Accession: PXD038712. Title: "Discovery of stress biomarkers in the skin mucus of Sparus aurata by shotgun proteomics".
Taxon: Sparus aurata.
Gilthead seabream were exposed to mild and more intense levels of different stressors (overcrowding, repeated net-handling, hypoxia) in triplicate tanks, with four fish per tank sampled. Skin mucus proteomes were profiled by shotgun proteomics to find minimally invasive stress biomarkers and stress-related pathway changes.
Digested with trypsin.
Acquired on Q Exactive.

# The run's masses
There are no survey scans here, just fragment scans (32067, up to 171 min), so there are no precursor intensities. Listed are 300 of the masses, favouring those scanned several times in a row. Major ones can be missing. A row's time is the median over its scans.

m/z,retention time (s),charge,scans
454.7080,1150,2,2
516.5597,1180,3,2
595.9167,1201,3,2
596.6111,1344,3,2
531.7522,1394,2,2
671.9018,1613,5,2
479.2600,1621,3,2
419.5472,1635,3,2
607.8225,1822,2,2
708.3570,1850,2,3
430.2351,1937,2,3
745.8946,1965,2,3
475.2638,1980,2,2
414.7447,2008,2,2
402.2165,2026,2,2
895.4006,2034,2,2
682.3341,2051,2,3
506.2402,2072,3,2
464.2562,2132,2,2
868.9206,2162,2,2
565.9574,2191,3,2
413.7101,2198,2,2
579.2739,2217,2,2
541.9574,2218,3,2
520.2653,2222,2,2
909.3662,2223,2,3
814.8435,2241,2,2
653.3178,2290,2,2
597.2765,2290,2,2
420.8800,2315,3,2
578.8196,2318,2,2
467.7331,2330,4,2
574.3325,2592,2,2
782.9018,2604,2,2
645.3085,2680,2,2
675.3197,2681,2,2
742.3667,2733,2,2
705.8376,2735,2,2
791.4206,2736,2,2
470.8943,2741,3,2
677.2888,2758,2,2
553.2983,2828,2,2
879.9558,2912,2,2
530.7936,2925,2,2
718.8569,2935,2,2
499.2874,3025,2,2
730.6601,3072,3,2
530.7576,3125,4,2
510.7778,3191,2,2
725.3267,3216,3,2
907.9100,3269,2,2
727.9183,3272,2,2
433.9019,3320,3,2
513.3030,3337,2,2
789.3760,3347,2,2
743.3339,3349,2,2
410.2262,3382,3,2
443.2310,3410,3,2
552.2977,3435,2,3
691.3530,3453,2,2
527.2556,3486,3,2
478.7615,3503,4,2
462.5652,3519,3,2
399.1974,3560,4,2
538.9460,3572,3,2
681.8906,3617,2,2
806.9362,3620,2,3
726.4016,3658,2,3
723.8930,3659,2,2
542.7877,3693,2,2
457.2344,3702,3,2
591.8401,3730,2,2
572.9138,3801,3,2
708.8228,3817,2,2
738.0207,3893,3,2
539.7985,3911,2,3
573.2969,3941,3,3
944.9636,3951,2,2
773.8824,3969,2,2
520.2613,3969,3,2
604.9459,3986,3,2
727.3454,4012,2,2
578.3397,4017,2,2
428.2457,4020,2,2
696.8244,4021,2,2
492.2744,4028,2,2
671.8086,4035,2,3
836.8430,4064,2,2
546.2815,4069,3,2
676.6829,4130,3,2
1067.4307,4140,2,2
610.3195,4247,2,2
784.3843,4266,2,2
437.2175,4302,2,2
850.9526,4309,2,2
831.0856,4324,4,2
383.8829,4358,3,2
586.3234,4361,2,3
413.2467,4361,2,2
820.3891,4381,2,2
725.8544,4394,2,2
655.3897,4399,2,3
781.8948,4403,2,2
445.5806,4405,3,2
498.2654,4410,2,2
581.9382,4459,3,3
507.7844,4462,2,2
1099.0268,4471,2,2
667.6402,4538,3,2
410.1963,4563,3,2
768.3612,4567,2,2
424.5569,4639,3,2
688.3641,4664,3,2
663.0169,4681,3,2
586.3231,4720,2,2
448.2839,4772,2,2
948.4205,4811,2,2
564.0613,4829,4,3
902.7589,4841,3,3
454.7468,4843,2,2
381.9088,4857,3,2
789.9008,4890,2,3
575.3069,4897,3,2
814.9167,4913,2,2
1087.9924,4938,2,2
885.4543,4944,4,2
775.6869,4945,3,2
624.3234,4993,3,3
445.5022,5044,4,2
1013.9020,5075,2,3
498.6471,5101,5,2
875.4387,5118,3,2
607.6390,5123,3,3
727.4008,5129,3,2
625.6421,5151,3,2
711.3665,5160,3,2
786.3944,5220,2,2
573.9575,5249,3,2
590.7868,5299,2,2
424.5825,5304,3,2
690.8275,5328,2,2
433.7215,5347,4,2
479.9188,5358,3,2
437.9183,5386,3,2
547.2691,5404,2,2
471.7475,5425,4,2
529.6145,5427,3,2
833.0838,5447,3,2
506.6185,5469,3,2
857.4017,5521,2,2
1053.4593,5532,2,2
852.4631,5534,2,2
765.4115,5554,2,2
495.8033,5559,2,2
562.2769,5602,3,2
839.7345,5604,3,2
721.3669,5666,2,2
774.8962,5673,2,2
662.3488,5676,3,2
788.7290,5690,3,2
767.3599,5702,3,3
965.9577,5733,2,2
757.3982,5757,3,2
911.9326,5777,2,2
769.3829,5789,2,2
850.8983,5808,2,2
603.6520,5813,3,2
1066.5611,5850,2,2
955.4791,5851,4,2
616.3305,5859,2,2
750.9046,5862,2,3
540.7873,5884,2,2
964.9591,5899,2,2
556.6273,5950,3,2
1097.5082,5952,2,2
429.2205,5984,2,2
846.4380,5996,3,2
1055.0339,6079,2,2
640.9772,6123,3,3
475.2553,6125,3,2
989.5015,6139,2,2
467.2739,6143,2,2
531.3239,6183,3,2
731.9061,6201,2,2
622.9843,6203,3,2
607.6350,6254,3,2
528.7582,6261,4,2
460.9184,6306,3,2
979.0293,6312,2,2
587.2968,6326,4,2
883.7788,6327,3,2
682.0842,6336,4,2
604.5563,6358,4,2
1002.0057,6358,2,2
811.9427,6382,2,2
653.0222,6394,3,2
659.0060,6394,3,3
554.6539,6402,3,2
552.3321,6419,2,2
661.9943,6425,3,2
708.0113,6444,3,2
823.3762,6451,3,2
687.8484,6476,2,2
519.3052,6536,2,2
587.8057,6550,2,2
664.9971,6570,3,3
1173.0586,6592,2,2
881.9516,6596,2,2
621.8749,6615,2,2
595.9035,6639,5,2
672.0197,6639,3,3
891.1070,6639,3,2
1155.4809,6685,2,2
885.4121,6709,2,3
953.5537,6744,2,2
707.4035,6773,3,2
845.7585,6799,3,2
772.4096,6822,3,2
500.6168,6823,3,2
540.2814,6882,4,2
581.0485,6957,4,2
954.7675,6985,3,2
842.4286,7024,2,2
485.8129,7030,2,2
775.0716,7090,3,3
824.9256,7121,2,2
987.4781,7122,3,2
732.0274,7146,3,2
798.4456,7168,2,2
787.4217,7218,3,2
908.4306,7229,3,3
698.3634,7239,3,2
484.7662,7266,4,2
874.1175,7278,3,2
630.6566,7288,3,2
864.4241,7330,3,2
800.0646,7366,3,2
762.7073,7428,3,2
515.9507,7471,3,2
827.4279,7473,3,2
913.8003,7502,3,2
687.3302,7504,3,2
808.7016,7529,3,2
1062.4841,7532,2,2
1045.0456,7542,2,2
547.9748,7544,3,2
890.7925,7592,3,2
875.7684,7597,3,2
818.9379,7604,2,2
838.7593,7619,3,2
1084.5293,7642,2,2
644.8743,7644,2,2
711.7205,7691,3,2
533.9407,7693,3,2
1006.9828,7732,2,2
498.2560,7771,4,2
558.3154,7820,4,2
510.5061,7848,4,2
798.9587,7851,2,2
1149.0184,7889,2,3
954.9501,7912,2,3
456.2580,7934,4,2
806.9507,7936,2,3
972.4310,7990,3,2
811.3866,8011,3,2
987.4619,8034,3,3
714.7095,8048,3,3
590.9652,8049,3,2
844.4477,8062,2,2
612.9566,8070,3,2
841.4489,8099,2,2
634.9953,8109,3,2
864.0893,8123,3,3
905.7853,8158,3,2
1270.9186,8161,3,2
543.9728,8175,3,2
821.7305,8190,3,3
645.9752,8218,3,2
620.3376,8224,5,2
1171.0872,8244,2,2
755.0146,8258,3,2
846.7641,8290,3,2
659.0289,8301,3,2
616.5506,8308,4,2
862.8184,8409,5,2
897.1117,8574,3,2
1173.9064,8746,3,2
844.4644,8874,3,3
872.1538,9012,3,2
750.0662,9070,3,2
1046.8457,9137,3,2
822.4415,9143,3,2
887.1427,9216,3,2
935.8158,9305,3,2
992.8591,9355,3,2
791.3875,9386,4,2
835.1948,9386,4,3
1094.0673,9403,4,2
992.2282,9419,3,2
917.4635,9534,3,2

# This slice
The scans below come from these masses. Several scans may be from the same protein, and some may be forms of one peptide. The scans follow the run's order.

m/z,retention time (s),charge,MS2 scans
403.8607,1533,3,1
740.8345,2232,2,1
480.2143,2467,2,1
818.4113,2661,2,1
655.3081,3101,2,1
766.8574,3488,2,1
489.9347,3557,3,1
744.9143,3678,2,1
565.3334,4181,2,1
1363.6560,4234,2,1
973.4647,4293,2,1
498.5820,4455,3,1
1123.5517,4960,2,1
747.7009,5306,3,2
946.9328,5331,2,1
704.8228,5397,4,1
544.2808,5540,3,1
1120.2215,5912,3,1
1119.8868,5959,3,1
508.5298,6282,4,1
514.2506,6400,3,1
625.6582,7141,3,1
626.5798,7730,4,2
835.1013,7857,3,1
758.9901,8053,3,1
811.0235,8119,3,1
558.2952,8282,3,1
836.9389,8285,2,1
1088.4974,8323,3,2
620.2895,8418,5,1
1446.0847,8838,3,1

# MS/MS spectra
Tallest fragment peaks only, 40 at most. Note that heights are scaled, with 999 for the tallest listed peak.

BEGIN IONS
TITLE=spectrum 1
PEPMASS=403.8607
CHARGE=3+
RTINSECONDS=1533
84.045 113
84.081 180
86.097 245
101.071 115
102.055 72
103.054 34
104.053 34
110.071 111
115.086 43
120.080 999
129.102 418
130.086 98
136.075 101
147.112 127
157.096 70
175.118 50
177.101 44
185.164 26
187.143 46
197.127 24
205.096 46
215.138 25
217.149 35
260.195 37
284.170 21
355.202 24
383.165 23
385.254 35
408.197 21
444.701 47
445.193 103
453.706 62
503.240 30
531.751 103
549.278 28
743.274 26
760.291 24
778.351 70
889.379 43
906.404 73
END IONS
Fragment annotation: immonium Q-NH3 84.045; immonium K-NH3 84.081; immonium Q 101.071; immonium M 104.053; immonium F 120.080; y1-H2O 129.102; y1-NH3 130.086; y1 147.112; internal GV 157.096; a2 177.101; b2 205.096; y7-H2O++ 444.701; y7-NH3++ 445.193; y7++ 453.706; y8++ 503.240; y9++ 531.751; y4 549.278; y6 778.351; y7-NH3 889.379; y7 906.404
Candidates:
1. FGVQNDRMDK, probability 99%
Source protein: Cortactin (CTTN, A0A671XRS5)

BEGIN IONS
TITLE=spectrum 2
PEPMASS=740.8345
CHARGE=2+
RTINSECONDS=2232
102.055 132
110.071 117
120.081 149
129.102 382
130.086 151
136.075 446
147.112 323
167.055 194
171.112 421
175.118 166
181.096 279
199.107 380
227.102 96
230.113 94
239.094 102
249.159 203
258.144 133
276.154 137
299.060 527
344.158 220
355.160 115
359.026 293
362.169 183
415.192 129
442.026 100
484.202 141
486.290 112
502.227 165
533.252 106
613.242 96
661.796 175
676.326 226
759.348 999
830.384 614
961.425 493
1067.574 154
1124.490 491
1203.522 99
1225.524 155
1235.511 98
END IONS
Fragment annotation: immonium E 102.055; y1-H2O 129.102; y1-NH3 130.086; immonium Y 136.075; y1 147.112; internal TP-CO 171.112; internal TP-H2O 181.096; internal TP 199.107; internal PE 227.102; y2-H2O 258.144; y2 276.154; internal PTY-H2O 344.158; internal PEQ 355.160; internal PTY 362.169; internal PEQE 484.202; b5-H2O 502.227; y4 533.252; internal PEQEE 613.242; y11++ 661.796; y6 759.348; y7 830.384; y8 961.425; y9 1124.490; y10 1225.524
Candidates:
1. GTPTYMAPEQEEK, probability 99%
Source protein: a variant or close relative of Eukaryotic translation initiation factor 2-alpha kinase 2 (A0A671VI25)

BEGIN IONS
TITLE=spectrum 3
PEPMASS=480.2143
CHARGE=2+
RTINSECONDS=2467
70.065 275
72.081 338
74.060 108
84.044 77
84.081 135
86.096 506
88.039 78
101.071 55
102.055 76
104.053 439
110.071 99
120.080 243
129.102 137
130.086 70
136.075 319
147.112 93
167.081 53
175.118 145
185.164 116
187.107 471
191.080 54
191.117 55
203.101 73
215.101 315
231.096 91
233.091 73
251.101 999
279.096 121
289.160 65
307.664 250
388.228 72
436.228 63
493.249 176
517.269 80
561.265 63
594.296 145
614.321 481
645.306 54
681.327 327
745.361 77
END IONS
Fragment annotation: immonium T 74.060; a1 88.039; immonium F 120.080; immonium Y 136.075; y1 175.118; a2 251.101; b2 279.096; y3 289.160; y4 436.228; y5 493.249; y6 594.296; y7 681.327
Candidates:
1. DYSTGFGGR, probability 99%
Source protein: Cortactin (CTTN, A0A671XRS5)
Another precursor seems to contribute: DVMPEVNR [z=2] - b2 215.101; y3 388.228; y4 517.269; y5 614.321; y6 745.361

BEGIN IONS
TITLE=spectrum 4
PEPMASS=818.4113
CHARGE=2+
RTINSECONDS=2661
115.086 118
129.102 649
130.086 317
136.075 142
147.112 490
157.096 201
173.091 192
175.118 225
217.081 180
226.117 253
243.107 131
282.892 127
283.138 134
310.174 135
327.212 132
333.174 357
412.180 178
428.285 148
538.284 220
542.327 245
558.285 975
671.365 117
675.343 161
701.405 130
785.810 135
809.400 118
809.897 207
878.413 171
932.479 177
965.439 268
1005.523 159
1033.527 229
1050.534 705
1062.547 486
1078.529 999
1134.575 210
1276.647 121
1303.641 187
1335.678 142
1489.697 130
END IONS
Fragment annotation: y1-H2O 129.102; y1-NH3 130.086; immonium Y 136.075; y1 147.112; internal PQ 226.117; internal PQG 283.138; b3 327.212; y3 333.174; internal PQGE 412.180; y5 558.285; y6 671.365; prec-H2O++ 809.400; prec-NH3++ 809.897; b7 878.413; b8 965.439; a9 1050.534; b9 1078.529; b11 1303.641; b13 1489.697
Candidates:
1. AVRQEYMSLPQGEK, probability 90%
Source protein: Glutamine synthetase (LOC115592361, A0A671YVC0)

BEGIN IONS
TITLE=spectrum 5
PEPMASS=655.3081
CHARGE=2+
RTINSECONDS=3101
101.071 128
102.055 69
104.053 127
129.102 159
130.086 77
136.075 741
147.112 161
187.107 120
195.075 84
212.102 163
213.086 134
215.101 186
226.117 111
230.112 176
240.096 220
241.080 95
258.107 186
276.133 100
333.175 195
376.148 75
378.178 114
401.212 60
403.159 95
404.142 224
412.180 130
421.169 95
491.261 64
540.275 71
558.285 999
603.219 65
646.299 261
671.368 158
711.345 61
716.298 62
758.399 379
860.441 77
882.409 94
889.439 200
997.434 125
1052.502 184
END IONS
Relative to scan 4, the neutral mass is about 326.21 Da lighter. Recurring here: scan 4's y1, y3, y5 and y6.
Fragment annotation: a1 101.071; immonium E 102.055; immonium M 104.053; y1-H2O 129.102; y1-NH3 130.086; immonium Y 136.075; y1 147.112; internal PQ 226.117; a2 230.112; b2-H2O 240.096; b2-NH3 241.080; b2 258.107; y3 333.175; b3-H2O 403.159; b3-NH3 404.142; internal PQGE 412.180; b3 421.169; y5-H2O 540.275; y5 558.285; prec-H2O++ 646.299; y6 671.368; y7 758.399; y8 889.439; y9 1052.502
Candidates:
1. QEYMSLPQGEK, probability 99%
Source protein: Glutamine synthetase (LOC115592361, A0A671YVC0)

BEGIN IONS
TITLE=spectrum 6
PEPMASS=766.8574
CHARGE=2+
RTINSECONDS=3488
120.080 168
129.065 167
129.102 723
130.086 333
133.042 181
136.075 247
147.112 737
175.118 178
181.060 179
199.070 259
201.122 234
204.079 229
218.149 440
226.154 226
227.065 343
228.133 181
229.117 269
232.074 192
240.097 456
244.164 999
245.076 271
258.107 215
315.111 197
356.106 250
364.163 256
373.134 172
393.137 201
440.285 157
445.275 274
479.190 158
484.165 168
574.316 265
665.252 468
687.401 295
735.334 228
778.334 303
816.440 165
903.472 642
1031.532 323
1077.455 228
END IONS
Fragment annotation: y1-H2O 129.102; y1-NH3 130.086; y1 147.112; y2-NH3 201.122; y2 218.149; b2-H2O 227.065; b2 245.076; b3-H2O 356.106; internal DEQ 373.134; y4 445.275; b4-H2O 484.165; y5 574.316; y6 687.401; y7 816.440; y8 903.472; y9 1031.532
Candidates:
1. EDEQQSELENIAK, probability 99%
Source protein: DNA ligase (LIG3, A0A671V693)

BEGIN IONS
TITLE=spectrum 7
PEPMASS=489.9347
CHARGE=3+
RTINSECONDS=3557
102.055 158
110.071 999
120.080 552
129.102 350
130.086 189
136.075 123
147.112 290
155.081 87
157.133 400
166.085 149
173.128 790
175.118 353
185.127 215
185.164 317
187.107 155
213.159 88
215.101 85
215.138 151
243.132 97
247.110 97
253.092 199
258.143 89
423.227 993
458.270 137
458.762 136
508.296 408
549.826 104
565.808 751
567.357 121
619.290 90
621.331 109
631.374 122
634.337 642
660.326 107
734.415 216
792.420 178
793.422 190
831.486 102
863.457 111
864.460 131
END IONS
Fragment annotation: immonium E 102.055; immonium H 110.071; a2 173.128; y1 175.118; y10+++ 423.227; y7++ 458.762; y8++ 508.296; y9++ 565.808; y10++ 634.337
Candidates:
1. SIHDVLTLERER, probability 90%
Source protein: Oxysterol-binding protein (LOC115575913, A0A671TYZ2)

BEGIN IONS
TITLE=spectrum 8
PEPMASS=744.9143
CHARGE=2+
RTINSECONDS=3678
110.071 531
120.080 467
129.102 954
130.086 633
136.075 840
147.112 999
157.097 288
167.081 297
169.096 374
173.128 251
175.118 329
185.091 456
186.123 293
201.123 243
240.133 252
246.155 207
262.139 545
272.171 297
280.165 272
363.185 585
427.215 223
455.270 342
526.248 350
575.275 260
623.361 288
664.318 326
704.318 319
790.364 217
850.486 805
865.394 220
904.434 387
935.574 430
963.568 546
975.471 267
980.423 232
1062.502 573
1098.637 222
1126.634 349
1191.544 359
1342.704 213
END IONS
Fragment annotation: y1-H2O 129.102; y1-NH3 130.086; immonium Y 136.075; y1 147.112; internal PA 169.096; y2 262.139; y3 363.185; b4 455.270; y4 526.248; b6 623.361; b8 850.486; a9 935.574; b9 963.568; a10 1098.637; b10 1126.634; b12 1342.704
Candidates:
1. RLGQPAINIYTDK, probability 99%
Source protein: EWS RNA-binding protein 1b (ewsr1b, A0A671V4D0)

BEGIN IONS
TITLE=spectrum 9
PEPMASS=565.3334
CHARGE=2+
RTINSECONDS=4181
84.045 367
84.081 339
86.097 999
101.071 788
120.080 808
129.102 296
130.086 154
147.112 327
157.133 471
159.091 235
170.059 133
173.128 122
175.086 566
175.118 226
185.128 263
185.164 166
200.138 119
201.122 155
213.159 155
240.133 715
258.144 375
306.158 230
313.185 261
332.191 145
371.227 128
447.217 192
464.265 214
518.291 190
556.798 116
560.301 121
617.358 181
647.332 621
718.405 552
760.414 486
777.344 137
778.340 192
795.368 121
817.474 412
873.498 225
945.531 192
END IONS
Fragment annotation: immonium E-H2O 84.045; immonium L/I 86.097; immonium Q 101.071; a2 157.133; y1 175.118; b2 185.128; b3 313.185; y8-H2O++ 464.265; y4 518.291; y5 617.358; y6 718.405; y7 817.474; y8 945.531
Candidates:
1. ALQVTVETLR, probability 99%
Source protein: Pyrin domain-containing protein (A0A671VE10)

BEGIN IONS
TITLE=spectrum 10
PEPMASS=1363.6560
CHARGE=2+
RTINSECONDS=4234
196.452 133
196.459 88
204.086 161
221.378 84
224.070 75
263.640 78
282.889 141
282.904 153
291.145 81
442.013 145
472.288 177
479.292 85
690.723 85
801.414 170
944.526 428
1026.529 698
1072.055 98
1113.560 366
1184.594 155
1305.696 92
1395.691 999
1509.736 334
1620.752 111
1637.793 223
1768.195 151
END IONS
Fragment annotation: y4 472.288; y7 801.414; y9 1026.529; y10 1113.560; y11 1184.594; y13 1395.691; y14 1509.736; y15-NH3 1620.752; y15 1637.793
Candidates:
1. VEISNDSSSGIQNPNASPQTNNPLSR, probability 90%
Source protein: Conserved oligomeric Golgi complex subunit 6 (COG6, A0A671UFU5)

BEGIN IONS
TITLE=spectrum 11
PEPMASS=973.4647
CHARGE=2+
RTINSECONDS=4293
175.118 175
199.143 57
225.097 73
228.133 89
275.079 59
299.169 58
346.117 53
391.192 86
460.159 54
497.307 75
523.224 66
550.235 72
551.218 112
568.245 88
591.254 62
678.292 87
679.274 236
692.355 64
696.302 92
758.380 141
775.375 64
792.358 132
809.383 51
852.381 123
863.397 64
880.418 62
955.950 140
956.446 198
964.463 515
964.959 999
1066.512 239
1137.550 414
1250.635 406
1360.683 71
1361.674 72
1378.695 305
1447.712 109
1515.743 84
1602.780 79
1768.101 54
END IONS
Fragment annotation: y1 175.118; b2-H2O 225.097; y3 391.192; b5-H2O 550.235; b5-NH3 551.218; b5 568.245; b6-H2O 678.292; b6-NH3 679.274; y6 692.355; b6 696.302; y13++ 758.380; b7-NH3 792.358; b7 809.383; y7 852.381; b8-NH3 863.397; b8 880.418; prec-H2O++ 964.463; prec-NH3++ 964.959; y9 1066.512; y10 1137.550; y11 1250.635; y12-H2O 1360.683; y12-NH3 1361.674; y12 1378.695; y13 1515.743; y14 1602.780
Candidates:
1. QNTSHQLATLC(+57.02)STLSER, probability 90%
Source protein: Oxysterol-binding protein (LOC115575913, A0A671TYZ2)

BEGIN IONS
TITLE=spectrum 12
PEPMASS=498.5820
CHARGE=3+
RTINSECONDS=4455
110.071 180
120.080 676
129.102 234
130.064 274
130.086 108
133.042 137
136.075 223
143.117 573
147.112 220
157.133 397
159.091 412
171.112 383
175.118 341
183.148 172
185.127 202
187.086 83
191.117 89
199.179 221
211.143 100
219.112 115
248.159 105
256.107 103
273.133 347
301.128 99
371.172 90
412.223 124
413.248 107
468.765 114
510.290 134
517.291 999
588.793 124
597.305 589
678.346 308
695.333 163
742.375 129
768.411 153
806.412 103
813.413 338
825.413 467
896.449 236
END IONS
Fragment annotation: immonium C(cam) 133.042; immonium Y 136.075; immonium W 159.091; y1 175.118; a2 273.133; b2 301.128; internal C(+57.02)PL 371.172; y6++ 412.223; y7++ 468.765; y8++ 517.291; y9-NH3++ 588.793; y9++ 597.305; y6-NH3 806.412
Candidates:
1. NWC(+57.02)PLYTEVRR, probability 99%
Source protein: Eukaryotic translation initiation factor 2-alpha kinase 2 (A0A671VI25)

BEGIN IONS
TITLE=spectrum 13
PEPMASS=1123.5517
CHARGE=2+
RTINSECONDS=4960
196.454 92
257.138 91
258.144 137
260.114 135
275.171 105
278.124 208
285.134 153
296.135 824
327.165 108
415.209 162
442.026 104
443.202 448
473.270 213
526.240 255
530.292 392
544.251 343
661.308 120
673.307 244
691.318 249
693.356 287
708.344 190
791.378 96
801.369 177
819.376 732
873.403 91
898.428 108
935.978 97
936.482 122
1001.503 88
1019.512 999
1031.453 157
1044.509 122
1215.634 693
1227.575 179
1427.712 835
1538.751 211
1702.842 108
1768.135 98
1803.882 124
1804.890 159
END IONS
Fragment annotation: internal HF-CO 257.138; y2-NH3 258.144; y2 275.171; b3-H2O 278.124; internal HF 285.134; b3 296.135; internal PTQ 327.165; a4 415.209; b4 443.202; y4 473.270; b5-H2O 526.240; y5 530.292; b5 544.251; b6-H2O 673.307; b6 691.318; y6 693.356; a7 791.378; b7-H2O 801.369; b7 819.376; y9-H2O 1001.503; y9 1019.512; b9 1031.453; y18++ 1044.509; y11 1215.634; b11 1227.575; y13 1427.712; y14-NH3 1538.751; y15 1702.842; y16 1803.882; y16 isotope 1804.890
Candidates:
1. ASHFTFQPDPVPTQYGPTQK, probability 99%
Source protein: 2-oxoisovalerate dehydrogenase subunit beta, mitochondrial (BCKDHB, A0A671WER6)

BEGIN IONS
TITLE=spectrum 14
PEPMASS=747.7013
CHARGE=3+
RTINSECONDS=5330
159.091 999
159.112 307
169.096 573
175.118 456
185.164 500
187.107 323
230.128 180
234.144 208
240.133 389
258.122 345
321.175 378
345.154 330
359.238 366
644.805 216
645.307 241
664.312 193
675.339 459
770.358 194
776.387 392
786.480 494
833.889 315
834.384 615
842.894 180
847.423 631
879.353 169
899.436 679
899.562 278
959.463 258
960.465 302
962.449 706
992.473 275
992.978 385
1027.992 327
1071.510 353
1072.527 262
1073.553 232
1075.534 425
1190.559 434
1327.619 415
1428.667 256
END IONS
Fragment annotation: immonium W 159.091; a2 159.112; b2-H2O 169.096; y1 175.118; b2 187.107; internal AW-CO 230.128; b3-H2O 240.133; internal AW 258.122; internal SAW 345.154; y3 359.238; y12++ 664.312; y6 675.339; y14-NH3++ 770.358; y7 776.387; y15-H2O++ 833.889; y15-NH3++ 834.384; y15++ 842.894; y8 847.423; y16++ 899.436; y9 962.449; y17++ 992.473; y17++ isotope 992.978; y18++ 1027.992; y19++ 1071.510; y10 1075.534; y11 1190.559; y12 1327.619; y13 1428.667
Candidates:
1. VSAWLQQTHDIDATSNDLAR, probability 99%
Source protein: Oxysterol-binding protein (LOC115575913, A0A671TYZ2)

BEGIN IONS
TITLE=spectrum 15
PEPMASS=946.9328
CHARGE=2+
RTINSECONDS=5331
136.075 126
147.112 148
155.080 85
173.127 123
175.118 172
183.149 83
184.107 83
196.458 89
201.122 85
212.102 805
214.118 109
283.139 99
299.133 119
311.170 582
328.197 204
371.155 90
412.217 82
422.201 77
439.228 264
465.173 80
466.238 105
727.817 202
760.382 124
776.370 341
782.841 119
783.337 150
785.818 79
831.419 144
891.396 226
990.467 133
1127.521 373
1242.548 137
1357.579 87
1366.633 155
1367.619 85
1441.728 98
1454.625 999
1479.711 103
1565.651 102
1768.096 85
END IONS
Fragment annotation: immonium Y 136.075; y1 175.118; a2 184.107; b2 212.102; internal NV 214.118; b3 311.170; b4-NH3 422.201; b4 439.228; internal PDDH 465.173; y4 466.238; y12++ 727.817; y6 776.370; y13-H2O++ 782.841; y13-NH3++ 783.337; y7 891.396; y8 990.467; y9 1127.521; y10 1242.548; y11 1357.579; y12 1454.625; y13-NH3 1565.651
Candidates:
1. PNVQPDDHVDFYGFSR, probability 99%
Source protein: Oxysterol-binding protein (LOC115575913, A0A671TYZ2)

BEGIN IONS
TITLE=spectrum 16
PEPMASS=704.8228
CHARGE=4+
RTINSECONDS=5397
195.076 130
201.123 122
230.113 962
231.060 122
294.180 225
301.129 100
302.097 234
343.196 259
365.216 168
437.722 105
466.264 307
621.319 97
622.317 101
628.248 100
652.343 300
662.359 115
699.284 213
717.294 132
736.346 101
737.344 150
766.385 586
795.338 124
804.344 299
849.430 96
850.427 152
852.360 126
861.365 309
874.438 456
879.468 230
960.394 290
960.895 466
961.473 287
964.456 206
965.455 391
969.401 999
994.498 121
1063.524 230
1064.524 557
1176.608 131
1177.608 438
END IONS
Fragment annotation: y2 294.180; internal NW 301.129; y3 365.216; y4 466.264; b5-H2O 628.248; y5 652.343; b6-H2O 699.284; b6 717.294; y6 766.385; b13-H2O++ 795.338; b13++ 804.344; b14-H2O++ 852.360; b14++ 861.365; y7 879.468; b16-H2O++ 960.394; b16-NH3++ 960.895; b16++ 969.401; y8 994.498
Candidates:
1. EAC(+57.02)REAYNQVRDDNTDINWTAFK, probability 90%
Source protein: Coactosin-like protein (COTL1, A0A671UQZ4)
Another precursor seems to contribute: DDAFSPDGGYIPR [z=2] - b2 231.060; b3 302.097; y6 662.359; y8 874.438; y9 961.473

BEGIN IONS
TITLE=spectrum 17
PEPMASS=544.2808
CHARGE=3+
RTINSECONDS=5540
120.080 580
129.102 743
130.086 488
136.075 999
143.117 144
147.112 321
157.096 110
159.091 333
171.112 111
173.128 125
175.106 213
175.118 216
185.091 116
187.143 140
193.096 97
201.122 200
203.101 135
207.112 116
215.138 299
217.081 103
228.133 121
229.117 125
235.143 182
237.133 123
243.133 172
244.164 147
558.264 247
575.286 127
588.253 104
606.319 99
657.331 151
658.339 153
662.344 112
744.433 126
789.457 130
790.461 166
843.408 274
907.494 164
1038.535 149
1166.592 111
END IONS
Fragment annotation: y1-H2O 129.102; y1-NH3 130.086; immonium Y 136.075; y1 147.112; a2 175.106; b2-H2O 185.091; b2 203.101; y6 744.433; y7 907.494; y8 1038.535; y9 1166.592
Candidates:
1. TTYVQMYNDLVRK, probability 99%
Source protein: RNA polymerase II subunit A C-terminal domain phosphatase SSU72 (SSU72L6, A0A671TGL8)

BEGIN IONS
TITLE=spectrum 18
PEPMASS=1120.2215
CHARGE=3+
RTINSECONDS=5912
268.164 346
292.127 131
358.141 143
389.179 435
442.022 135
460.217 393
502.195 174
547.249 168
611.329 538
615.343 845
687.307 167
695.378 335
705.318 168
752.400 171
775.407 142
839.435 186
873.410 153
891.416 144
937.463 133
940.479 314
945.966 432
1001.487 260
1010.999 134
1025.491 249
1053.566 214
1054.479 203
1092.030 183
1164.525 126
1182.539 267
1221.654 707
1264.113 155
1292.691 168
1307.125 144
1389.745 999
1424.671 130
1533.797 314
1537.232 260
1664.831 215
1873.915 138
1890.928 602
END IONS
Fragment annotation: b3-H2O 268.164; internal QY 292.127; internal PEM 358.141; internal PQY 389.179; internal PQYA 460.217; internal PEMGS 502.195; internal PQYAS 547.249; y12++ 611.329; y6 615.343; y14++ 695.378; y7 752.400; y8 839.435; y19-NH3++ 937.463; y9 940.479; y19++ 945.966; y20-H2O++ 1001.487; y10 1053.566; y21++ 1092.030; y12 1221.654; y25++ 1264.113; y13 1292.691; y14 1389.745; y28++ 1424.671; y16 1533.797; y30++ 1537.232; y17 1664.831; y19-NH3 1873.915; y19 1890.928
Candidates:
1. ATLPQYASSASVYQ(+0.98)PEMGSPAPAITSHPGVTNK, probability 55%
2. ATLPQYASSASVYQPEMGSPAPAITSHPGVTNK picked at isotope +1, probability 30%
Source protein: Oxysterol-binding protein (LOC115575913, A0A671TYZ2)

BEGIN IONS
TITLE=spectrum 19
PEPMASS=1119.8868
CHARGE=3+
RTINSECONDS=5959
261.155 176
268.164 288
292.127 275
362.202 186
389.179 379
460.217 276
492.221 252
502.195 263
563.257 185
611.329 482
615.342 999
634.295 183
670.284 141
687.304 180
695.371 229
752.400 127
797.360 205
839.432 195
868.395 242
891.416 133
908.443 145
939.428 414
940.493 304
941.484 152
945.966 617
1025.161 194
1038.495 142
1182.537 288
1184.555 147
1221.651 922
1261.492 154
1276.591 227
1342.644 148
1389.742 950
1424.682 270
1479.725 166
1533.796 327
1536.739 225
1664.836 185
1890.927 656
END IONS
Fragment annotation: y2 261.155; b3-H2O 268.164; internal QY 292.127; y3 362.202; internal PQY 389.179; internal PQYA 460.217; internal PEMGS 502.195; y12++ 611.329; y6 615.342; y14++ 695.371; y7 752.400; y8 839.432; y19++ 945.966; y12 1221.651; y27++ 1342.644; y14 1389.742; y16 1533.796; y30++ 1536.739; y17 1664.836; y19 1890.927
Candidates:
1. ATLPQYASSASVYQPEMGSPAPAITSHPGVTNK, probability 90%
Source protein: Oxysterol-binding protein (LOC115575913, A0A671TYZ2)

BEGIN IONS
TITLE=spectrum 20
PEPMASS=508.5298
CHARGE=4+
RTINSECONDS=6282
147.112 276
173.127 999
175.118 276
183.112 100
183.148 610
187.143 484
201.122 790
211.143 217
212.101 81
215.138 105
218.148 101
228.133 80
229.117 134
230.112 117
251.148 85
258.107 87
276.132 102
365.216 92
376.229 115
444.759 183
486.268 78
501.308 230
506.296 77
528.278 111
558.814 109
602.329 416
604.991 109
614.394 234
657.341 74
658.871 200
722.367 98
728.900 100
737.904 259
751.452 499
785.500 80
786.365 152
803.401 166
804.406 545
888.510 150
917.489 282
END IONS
Fragment annotation: a2 173.127; y1 175.118; b2-H2O 183.112; internal TL-CO 187.143; b2 201.122; internal TL 215.138; internal LN 228.133; internal EV 229.117; internal QE-CO 230.112; internal LH 251.148; internal QE 258.107; y6++ 376.229; y7++ 444.759; y4 501.308; y9++ 558.814; y10++ 602.329; y5 614.394; y11++ 658.871; y13-H2O++ 728.900; y13++ 737.904; y6 751.452; y7 888.510
Candidates:
1. SLQEVGTLSDLHHLNIVR, probability 99%
Source protein: Eukaryotic translation initiation factor 2-alpha kinase 2 (A0A671VI25)

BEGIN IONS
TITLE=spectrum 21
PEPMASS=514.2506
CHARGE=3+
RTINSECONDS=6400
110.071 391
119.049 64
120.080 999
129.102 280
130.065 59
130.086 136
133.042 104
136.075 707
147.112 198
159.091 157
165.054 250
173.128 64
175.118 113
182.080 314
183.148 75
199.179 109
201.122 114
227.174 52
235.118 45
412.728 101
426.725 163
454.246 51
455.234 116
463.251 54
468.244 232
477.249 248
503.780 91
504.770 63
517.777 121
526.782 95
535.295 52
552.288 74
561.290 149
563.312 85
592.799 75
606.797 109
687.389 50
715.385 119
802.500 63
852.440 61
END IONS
Fragment annotation: immonium H 110.071; immonium F 120.080; immonium C(cam) 133.042; immonium Y 136.075; internal TV-CO 173.128; y1 182.080; internal TV 201.122; b7++ 426.725; b4 455.234; b8-H2O++ 468.244; b8++ 477.249; b9-H2O++ 517.777; b9++ 526.782; b10++ 606.797; a6 687.389; b6 715.385; b7 852.440
Candidates:
1. SNRPFLHTVC(+57.02)FY, probability 99%
Source protein: RNA polymerase II subunit A C-terminal domain phosphatase SSU72 (SSU72L6, A0A671TGL8)

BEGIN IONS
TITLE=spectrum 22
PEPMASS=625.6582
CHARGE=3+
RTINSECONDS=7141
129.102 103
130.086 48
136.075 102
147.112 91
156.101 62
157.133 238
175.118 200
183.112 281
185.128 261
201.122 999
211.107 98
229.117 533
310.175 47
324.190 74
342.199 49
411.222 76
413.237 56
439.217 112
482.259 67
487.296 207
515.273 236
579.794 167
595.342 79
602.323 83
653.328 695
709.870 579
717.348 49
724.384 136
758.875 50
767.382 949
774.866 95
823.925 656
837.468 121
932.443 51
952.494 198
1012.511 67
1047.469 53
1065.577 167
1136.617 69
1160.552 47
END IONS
Fragment annotation: y1 175.118; a2 201.122; b2-H2O 211.107; b2 229.117; b3-H2O 324.190; b3 342.199; b4-H2O 439.217; y4 487.296; y9++ 515.273; y10++ 579.794; y5 602.323; y11++ 653.328; y12++ 709.870; y6 717.348; y13++ 767.382; y14++ 823.925; y9-NH3 1012.511
Candidates:
1. EVIDIFEGVRDDQALR, probability 99%
Source protein: Succinate--CoA ligase [GDP-forming] subunit beta, mitochondrial (SUCLG2, A0A671V0Y0)
Another precursor seems to contribute: LALDIEIATYK [z=2] - y1 147.112; b2 185.128; y2 310.175; y3 411.222; b4 413.237; y4 482.259; y5 595.342; y6 724.384; y7 837.468; y8 952.494; y9 1065.577; y10 1136.617

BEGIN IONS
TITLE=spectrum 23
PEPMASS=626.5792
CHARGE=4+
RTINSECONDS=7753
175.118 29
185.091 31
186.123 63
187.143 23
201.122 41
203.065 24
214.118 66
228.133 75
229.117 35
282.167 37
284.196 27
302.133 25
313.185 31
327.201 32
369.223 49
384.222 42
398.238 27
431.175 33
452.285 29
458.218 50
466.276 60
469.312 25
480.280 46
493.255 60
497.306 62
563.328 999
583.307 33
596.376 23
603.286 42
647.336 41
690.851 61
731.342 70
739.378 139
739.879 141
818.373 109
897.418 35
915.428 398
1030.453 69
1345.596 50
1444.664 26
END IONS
Fragment annotation: y1 175.118; internal PS 185.091; internal NV-CO 186.123; internal DI-CO 201.122; internal SD 203.065; internal NV 214.118; internal IN 228.133; internal DI 229.117; y5++ 282.167; b3 284.196; internal VSD 302.133; internal NVV 313.185; internal INV 327.201; y3 369.223; b4 398.238; internal SDID 431.175; y4 466.276; a5 469.312; b5-NH3 480.280; y13+++ 493.255; b5 497.306; y5 563.328; y10++ 583.307; b6 596.376; y11++ 647.336; y12++ 690.851; y13++ 739.378; y13++ isotope 739.879
Candidates:
1. GLINVVSDIDPSQFRPSDPPPPR, probability 99%
Source protein: Calpain small subunit 1-like (LOC115569860, A0A671TVS1)

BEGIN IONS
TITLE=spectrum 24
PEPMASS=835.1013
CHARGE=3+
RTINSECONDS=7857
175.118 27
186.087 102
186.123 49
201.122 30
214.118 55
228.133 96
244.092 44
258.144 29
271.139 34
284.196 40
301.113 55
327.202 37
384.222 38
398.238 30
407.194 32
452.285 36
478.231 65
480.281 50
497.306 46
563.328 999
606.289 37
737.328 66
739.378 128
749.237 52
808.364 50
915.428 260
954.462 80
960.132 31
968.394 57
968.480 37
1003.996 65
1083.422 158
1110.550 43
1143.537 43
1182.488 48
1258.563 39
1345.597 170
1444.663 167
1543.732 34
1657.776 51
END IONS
Same neutral mass as scan 23, at another charge, but 2 min later. Recurring here: scan 23's b3, b4, b5, y1, y5 and y13++.
Fragment annotation: y1 175.118; internal NV-CO 186.123; internal NV 214.118; internal IN 228.133; b3 284.196; internal INV 327.202; b4 398.238; b5-NH3 480.281; b5 497.306; y5 563.328; y13++ 739.378; y17++ 954.462; y18++ 1003.996; y20++ 1110.550
Candidates:
1. GLINVVSDIDPSQFRPSDPPPPR, probability 90%
Source protein: Calpain small subunit 1-like (LOC115569860, A0A671TVS1)
Another precursor seems to contribute: NADMSDDMQQDAVDC(+57.02)AMQAMEK [z=3] - b2 186.087; b3 301.113; y3 407.194; y4 478.231; y5 606.289; y6 737.328; b7 749.237; y7 808.364; y8 968.394; y9 1083.422; y10 1182.488

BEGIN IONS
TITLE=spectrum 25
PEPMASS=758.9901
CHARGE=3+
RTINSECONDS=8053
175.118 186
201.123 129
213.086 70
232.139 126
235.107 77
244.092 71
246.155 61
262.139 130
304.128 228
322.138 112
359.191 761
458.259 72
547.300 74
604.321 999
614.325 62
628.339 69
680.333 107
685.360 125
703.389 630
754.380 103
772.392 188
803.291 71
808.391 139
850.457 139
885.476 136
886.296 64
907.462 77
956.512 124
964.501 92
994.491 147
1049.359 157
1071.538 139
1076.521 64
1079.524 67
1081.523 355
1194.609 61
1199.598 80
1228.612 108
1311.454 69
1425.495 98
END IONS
Fragment annotation: y1 175.118; y4 547.300; y5 604.321; y6 703.389; b7 803.291; y7 850.457; y8 964.501; b9 1049.359; y9 1079.524; b11 1311.454; b12 1425.495
Candidates:
1. YSDEHGNMDFDNFVGC(+57.02)LVR, probability 99%
Source protein: Calpain small subunit 1-like (LOC115569860, A0A671TVS1)
Another precursor seems to contribute: TGRGEIASLADQFQDDLVPDK [z=3] - y2 262.139; y3 359.191; y4 458.259; b6 614.325; b7 685.360; b8 772.392; b9 885.476; b10 956.512; b11 1071.538; y9 1076.521; b12 1199.598

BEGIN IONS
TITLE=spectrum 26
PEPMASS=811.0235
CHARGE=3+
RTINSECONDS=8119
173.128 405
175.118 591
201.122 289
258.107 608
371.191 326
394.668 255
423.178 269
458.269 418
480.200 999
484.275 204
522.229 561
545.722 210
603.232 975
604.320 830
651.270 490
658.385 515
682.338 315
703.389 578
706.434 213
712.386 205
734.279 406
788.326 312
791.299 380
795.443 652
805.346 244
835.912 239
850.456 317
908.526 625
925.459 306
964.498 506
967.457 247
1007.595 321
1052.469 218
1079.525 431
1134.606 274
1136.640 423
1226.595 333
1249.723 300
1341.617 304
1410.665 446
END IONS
Against scan 25, the neutral mass is about 156.10 Da heavier. Recurring here: scan 25's y1, y5, y6, y7, y8 and y9.
Fragment annotation: y1 175.118; b6++ 394.668; b7++ 423.178; b8++ 480.200; b4 522.229; b9++ 545.722; b10++ 603.232; y5 604.320; b5 651.270; y6 703.389; b12++ 734.279; b6 788.326; b13++ 791.299; prec-NH3+++ 805.346; y7 850.456; y8 964.498; y9 1079.525; y10 1226.595; y11 1341.617
Candidates:
1. RYSDEHGNMDFDNFVGC(+57.02)LVR, probability 99%
Source protein: Calpain small subunit 1-like (LOC115569860, A0A671TVS1)

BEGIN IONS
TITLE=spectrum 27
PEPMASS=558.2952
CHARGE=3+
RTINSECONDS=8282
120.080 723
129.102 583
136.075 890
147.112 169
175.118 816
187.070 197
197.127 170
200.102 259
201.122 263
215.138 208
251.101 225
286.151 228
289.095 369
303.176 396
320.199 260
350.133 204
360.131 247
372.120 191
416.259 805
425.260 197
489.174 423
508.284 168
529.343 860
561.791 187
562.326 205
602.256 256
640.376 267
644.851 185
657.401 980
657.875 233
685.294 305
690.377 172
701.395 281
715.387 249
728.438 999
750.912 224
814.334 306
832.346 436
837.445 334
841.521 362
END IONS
Fragment annotation: y1 175.118; internal LT-H2O 197.127; internal QA 200.102; internal LT 215.138; y2-NH3 286.151; b2 289.095; y2 303.176; b3 360.131; y3 416.259; b4 489.174; y4 529.343; b5 602.256; y5-NH3 640.376; y5 657.401; b6-H2O 685.294; y6 728.438; b7-H2O 814.334; b7 832.346; y7 841.521
Candidates:
1. C(+57.02)QAELTELAQLIQR, probability 99%
Source protein: Oxysterol-binding protein (LOC115575913, A0A671TYZ2)

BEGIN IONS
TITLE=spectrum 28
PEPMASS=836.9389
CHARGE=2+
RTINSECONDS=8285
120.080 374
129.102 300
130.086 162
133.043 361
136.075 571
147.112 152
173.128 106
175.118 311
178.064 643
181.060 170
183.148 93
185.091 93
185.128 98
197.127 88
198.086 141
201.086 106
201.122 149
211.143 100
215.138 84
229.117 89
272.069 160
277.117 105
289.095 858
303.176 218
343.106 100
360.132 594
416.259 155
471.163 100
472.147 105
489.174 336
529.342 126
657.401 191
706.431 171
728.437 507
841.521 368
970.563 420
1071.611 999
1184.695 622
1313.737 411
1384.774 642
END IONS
Same neutral mass as scan 27, at another charge and at about the same time. The peaks in common include that scan's b4, y1, y2, y3, y4, y5, y6 and y7.
Fragment annotation: a1 133.043; y1 175.118; internal LA 185.128; internal LT-H2O 197.127; internal AE 201.086; internal LT 215.138; b2-NH3 272.069; b2 289.095; y2 303.176; b3-NH3 343.106; b3 360.132; y3 416.259; b4-H2O 471.163; b4-NH3 472.147; b4 489.174; y4 529.342; y5 657.401; y6 728.437; y7 841.521; y8 970.563; y9 1071.611; y10 1184.695; y11 1313.737; y12 1384.774
Candidates:
1. C(+57.02)QAELTELAQLIQR, probability 99%
Source protein: Oxysterol-binding protein (LOC115575913, A0A671TYZ2)

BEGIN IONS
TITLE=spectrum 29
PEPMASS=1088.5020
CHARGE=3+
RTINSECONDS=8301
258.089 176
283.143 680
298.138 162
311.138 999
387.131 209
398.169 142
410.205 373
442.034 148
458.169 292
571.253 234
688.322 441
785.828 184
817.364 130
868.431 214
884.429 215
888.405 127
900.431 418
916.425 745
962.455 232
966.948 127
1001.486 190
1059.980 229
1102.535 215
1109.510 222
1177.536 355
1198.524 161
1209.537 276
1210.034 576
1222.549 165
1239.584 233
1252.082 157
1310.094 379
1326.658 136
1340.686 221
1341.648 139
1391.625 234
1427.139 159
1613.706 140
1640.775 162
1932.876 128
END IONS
Fragment annotation: a2 283.143; internal AEP 298.138; b2 311.138; b3 410.205; y6 688.322; y7 817.364; y8 888.405; y18++ 966.948; y9 1001.486; y20++ 1059.980; y10 1102.535; y21++ 1109.510; y11-NH3 1222.549; y11 1239.584; y24++ 1252.082; b26-H2O++ 1391.625; y16 1640.775; y18 1932.876
Candidates:
1. YFVAYDGDLVADYEAASATHTLAEPEEASR picked at isotope +2, probability 90%
Source protein: DNA ligase (LIG3, A0A671V693)

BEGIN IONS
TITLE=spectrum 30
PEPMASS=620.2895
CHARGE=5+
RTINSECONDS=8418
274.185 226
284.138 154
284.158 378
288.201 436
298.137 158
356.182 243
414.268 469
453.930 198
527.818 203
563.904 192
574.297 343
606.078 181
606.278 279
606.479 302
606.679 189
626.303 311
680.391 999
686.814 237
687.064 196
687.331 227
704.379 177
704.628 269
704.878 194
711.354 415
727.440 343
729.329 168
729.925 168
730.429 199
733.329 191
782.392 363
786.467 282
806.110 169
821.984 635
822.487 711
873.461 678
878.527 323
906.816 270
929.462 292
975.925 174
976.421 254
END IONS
Fragment annotation: internal PEA 298.137; y6++ 356.182; y4 414.268; y5 574.297; y27^5 606.078; y27^5 isotope 606.278; y27^5 2nd isotope 606.479; y27^5 3rd isotope 606.679; y12++ 687.331; y6 711.354; y7 782.392; y8 929.462; b18++ 975.925; b18++ isotope 976.421
Candidates:
1. APWGC(+57.02)VGHGSLYHSQSPEAFFAHC(+57.02)PGIK, probability 90%
Source protein: 2-oxoisovalerate dehydrogenase subunit beta, mitochondrial (BCKDHB, A0A671WER6)

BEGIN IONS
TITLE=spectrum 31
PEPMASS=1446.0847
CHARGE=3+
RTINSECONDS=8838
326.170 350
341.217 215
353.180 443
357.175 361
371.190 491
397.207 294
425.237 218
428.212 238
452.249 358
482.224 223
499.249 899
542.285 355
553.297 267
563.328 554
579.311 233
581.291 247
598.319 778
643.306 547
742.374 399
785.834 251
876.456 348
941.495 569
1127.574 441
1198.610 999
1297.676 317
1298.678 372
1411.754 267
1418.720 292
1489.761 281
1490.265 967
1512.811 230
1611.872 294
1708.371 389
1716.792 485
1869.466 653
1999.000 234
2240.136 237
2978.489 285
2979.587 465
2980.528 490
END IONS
Fragment annotation: internal PVE 326.170; b4-H2O 353.180; internal VEQ 357.175; b4 371.190; internal PVEA 397.207; internal VPVE 425.237; internal AVEQ 428.212; b5-NH3 482.224; b5 499.249; y4 542.285; b6-NH3 581.291; b6 598.319; y8 941.495; y9 1127.574; y10 1198.610; y11 1297.676; y11 isotope 1298.678; y27++ 1489.761; y27++ isotope 1490.265; y34++ 1869.466; y18 1999.000; y20 2240.136
Candidates:
1. AAVEQVPVEAYTVPLSQAEILQEGSDVTLVAWGTQIHVMR picked at isotope +1, probability 90%
Source protein: 2-oxoisovalerate dehydrogenase subunit beta, mitochondrial (BCKDHB, A0A671WER6)

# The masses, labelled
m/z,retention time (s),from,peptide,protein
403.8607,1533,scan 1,FGVQNDRMDK,CTTN
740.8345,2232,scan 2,GTPTYMAPEQEEK,a variant or close relative of Eukaryotic translation initiation factor 2-alpha kinase 2 (A0A671VI25)
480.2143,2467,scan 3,DYSTGFGGR,CTTN
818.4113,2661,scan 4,AVRQEYMSLPQGEK,Glutamine synthetase (A0A671YVC0)
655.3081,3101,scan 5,QEYMSLPQGEK,Glutamine synthetase (A0A671YVC0)
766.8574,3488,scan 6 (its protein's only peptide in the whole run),EDEQQSELENIAK,LIG3 (rests on one peptide)
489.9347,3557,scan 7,SIHDVLTLERER,Oxysterol-binding protein (A0A671TYZ2)
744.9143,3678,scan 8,RLGQPAINIYTDK,ewsr1b
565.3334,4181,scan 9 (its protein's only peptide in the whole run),ALQVTVETLR,Pyrin domain-containing protein (A0A671VE10) (rests on one peptide)
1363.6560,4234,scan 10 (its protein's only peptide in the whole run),VEISNDSSSGIQNPNASPQTNNPLSR,COG6 (rests on one peptide)
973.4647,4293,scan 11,QNTSHQLATLC(+57.02)STLSER,Oxysterol-binding protein (A0A671TYZ2)
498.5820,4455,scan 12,NWC(+57.02)PLYTEVRR,Eukaryotic translation initiation factor 2-alpha kinase 2 (A0A671VI25)
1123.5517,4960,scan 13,ASHFTFQPDPVPTQYGPTQK,BCKDHB
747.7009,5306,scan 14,VSAWLQQTHDIDATSNDLAR,Oxysterol-binding protein (A0A671TYZ2)
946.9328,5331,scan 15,PNVQPDDHVDFYGFSR,Oxysterol-binding protein (A0A671TYZ2)
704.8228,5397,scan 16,EAC(+57.02)REAYNQVRDDNTDINWTAFK,COTL1
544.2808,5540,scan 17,TTYVQMYNDLVRK,SSU72L6
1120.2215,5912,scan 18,ATLPQYASSASVYQ(+0.98)PEMGSPAPAITSHPGVTNK (uncertain),Oxysterol-binding protein (A0A671TYZ2)
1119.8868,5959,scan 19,ATLPQYASSASVYQPEMGSPAPAITSHPGVTNK,Oxysterol-binding protein (A0A671TYZ2)
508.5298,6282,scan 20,SLQEVGTLSDLHHLNIVR,Eukaryotic translation initiation factor 2-alpha kinase 2 (A0A671VI25)
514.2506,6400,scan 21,SNRPFLHTVC(+57.02)FY,SSU72L6
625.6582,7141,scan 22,EVIDIFEGVRDDQALR,SUCLG2
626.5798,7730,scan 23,GLINVVSDIDPSQFRPSDPPPPR,Calpain small subunit 1-like (A0A671TVS1)
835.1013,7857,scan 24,GLINVVSDIDPSQFRPSDPPPPR,Calpain small subunit 1-like (A0A671TVS1)
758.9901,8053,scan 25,YSDEHGNMDFDNFVGC(+57.02)LVR,Calpain small subunit 1-like (A0A671TVS1)
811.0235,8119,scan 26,RYSDEHGNMDFDNFVGC(+57.02)LVR,Calpain small subunit 1-like (A0A671TVS1)
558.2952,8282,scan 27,C(+57.02)QAELTELAQLIQR,Oxysterol-binding protein (A0A671TYZ2)
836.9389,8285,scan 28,C(+57.02)QAELTELAQLIQR,Oxysterol-binding protein (A0A671TYZ2)
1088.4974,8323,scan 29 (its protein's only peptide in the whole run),YFVAYDGDLVADYEAASATHTLAEPEEASR picked at isotope +2,LIG3 (rests on one peptide)
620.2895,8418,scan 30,APWGC(+57.02)VGHGSLYHSQSPEAFFAHC(+57.02)PGIK,BCKDHB
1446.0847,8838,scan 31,AAVEQVPVEAYTVPLSQAEILQEGSDVTLVAWGTQIHVMR picked at isotope +1,BCKDHB

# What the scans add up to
- Scans 1 and 3: 2 peptides of Cortactin (CTTN, A0A671XRS5). These scans cover residues 164-172 and 321-330 of its 528 residues.
- Scans 2, 12 and 20: 3 peptides of Eukaryotic translation initiation factor 2-alpha kinase 2 (A0A671VI25) or of its close relatives.
- Scans 4 and 5: 2 peptides of Glutamine synthetase (LOC115592361, A0A671YVC0). These scans cover residues 13-26 of its 368 residues.
- Scans 6 and 29: 2 peptides of DNA ligase (LIG3, A0A671V693). These scans cover residues 377-389 and 943-972 of its 994 residues.
- Scans 7, 11, 14, 15, 18, 19, 27 and 28: 6 peptides of Oxysterol-binding protein (LOC115575913, A0A671TYZ2). These scans cover residues 215-281, 390-401, 413-429 and 777-792 of its 896 residues.
- Scans 13, 30 and 31: 3 peptides of 2-oxoisovalerate dehydrogenase subunit beta, mitochondrial (BCKDHB, A0A671WER6). These scans cover residues 51-70, 184-211 and 246-285 of its 392 residues.
- Scans 17 and 21: 2 peptides of RNA polymerase II subunit A C-terminal domain phosphatase SSU72 (SSU72L6, A0A671TGL8). These scans cover residues 59-71 and 183-194 of its 194 residues.
- Scans 23, 24, 25 and 26: 3 peptides of Calpain small subunit 1-like (LOC115569860, A0A671TVS1). These scans cover residues 214-236 and 368-387 of its 420 residues.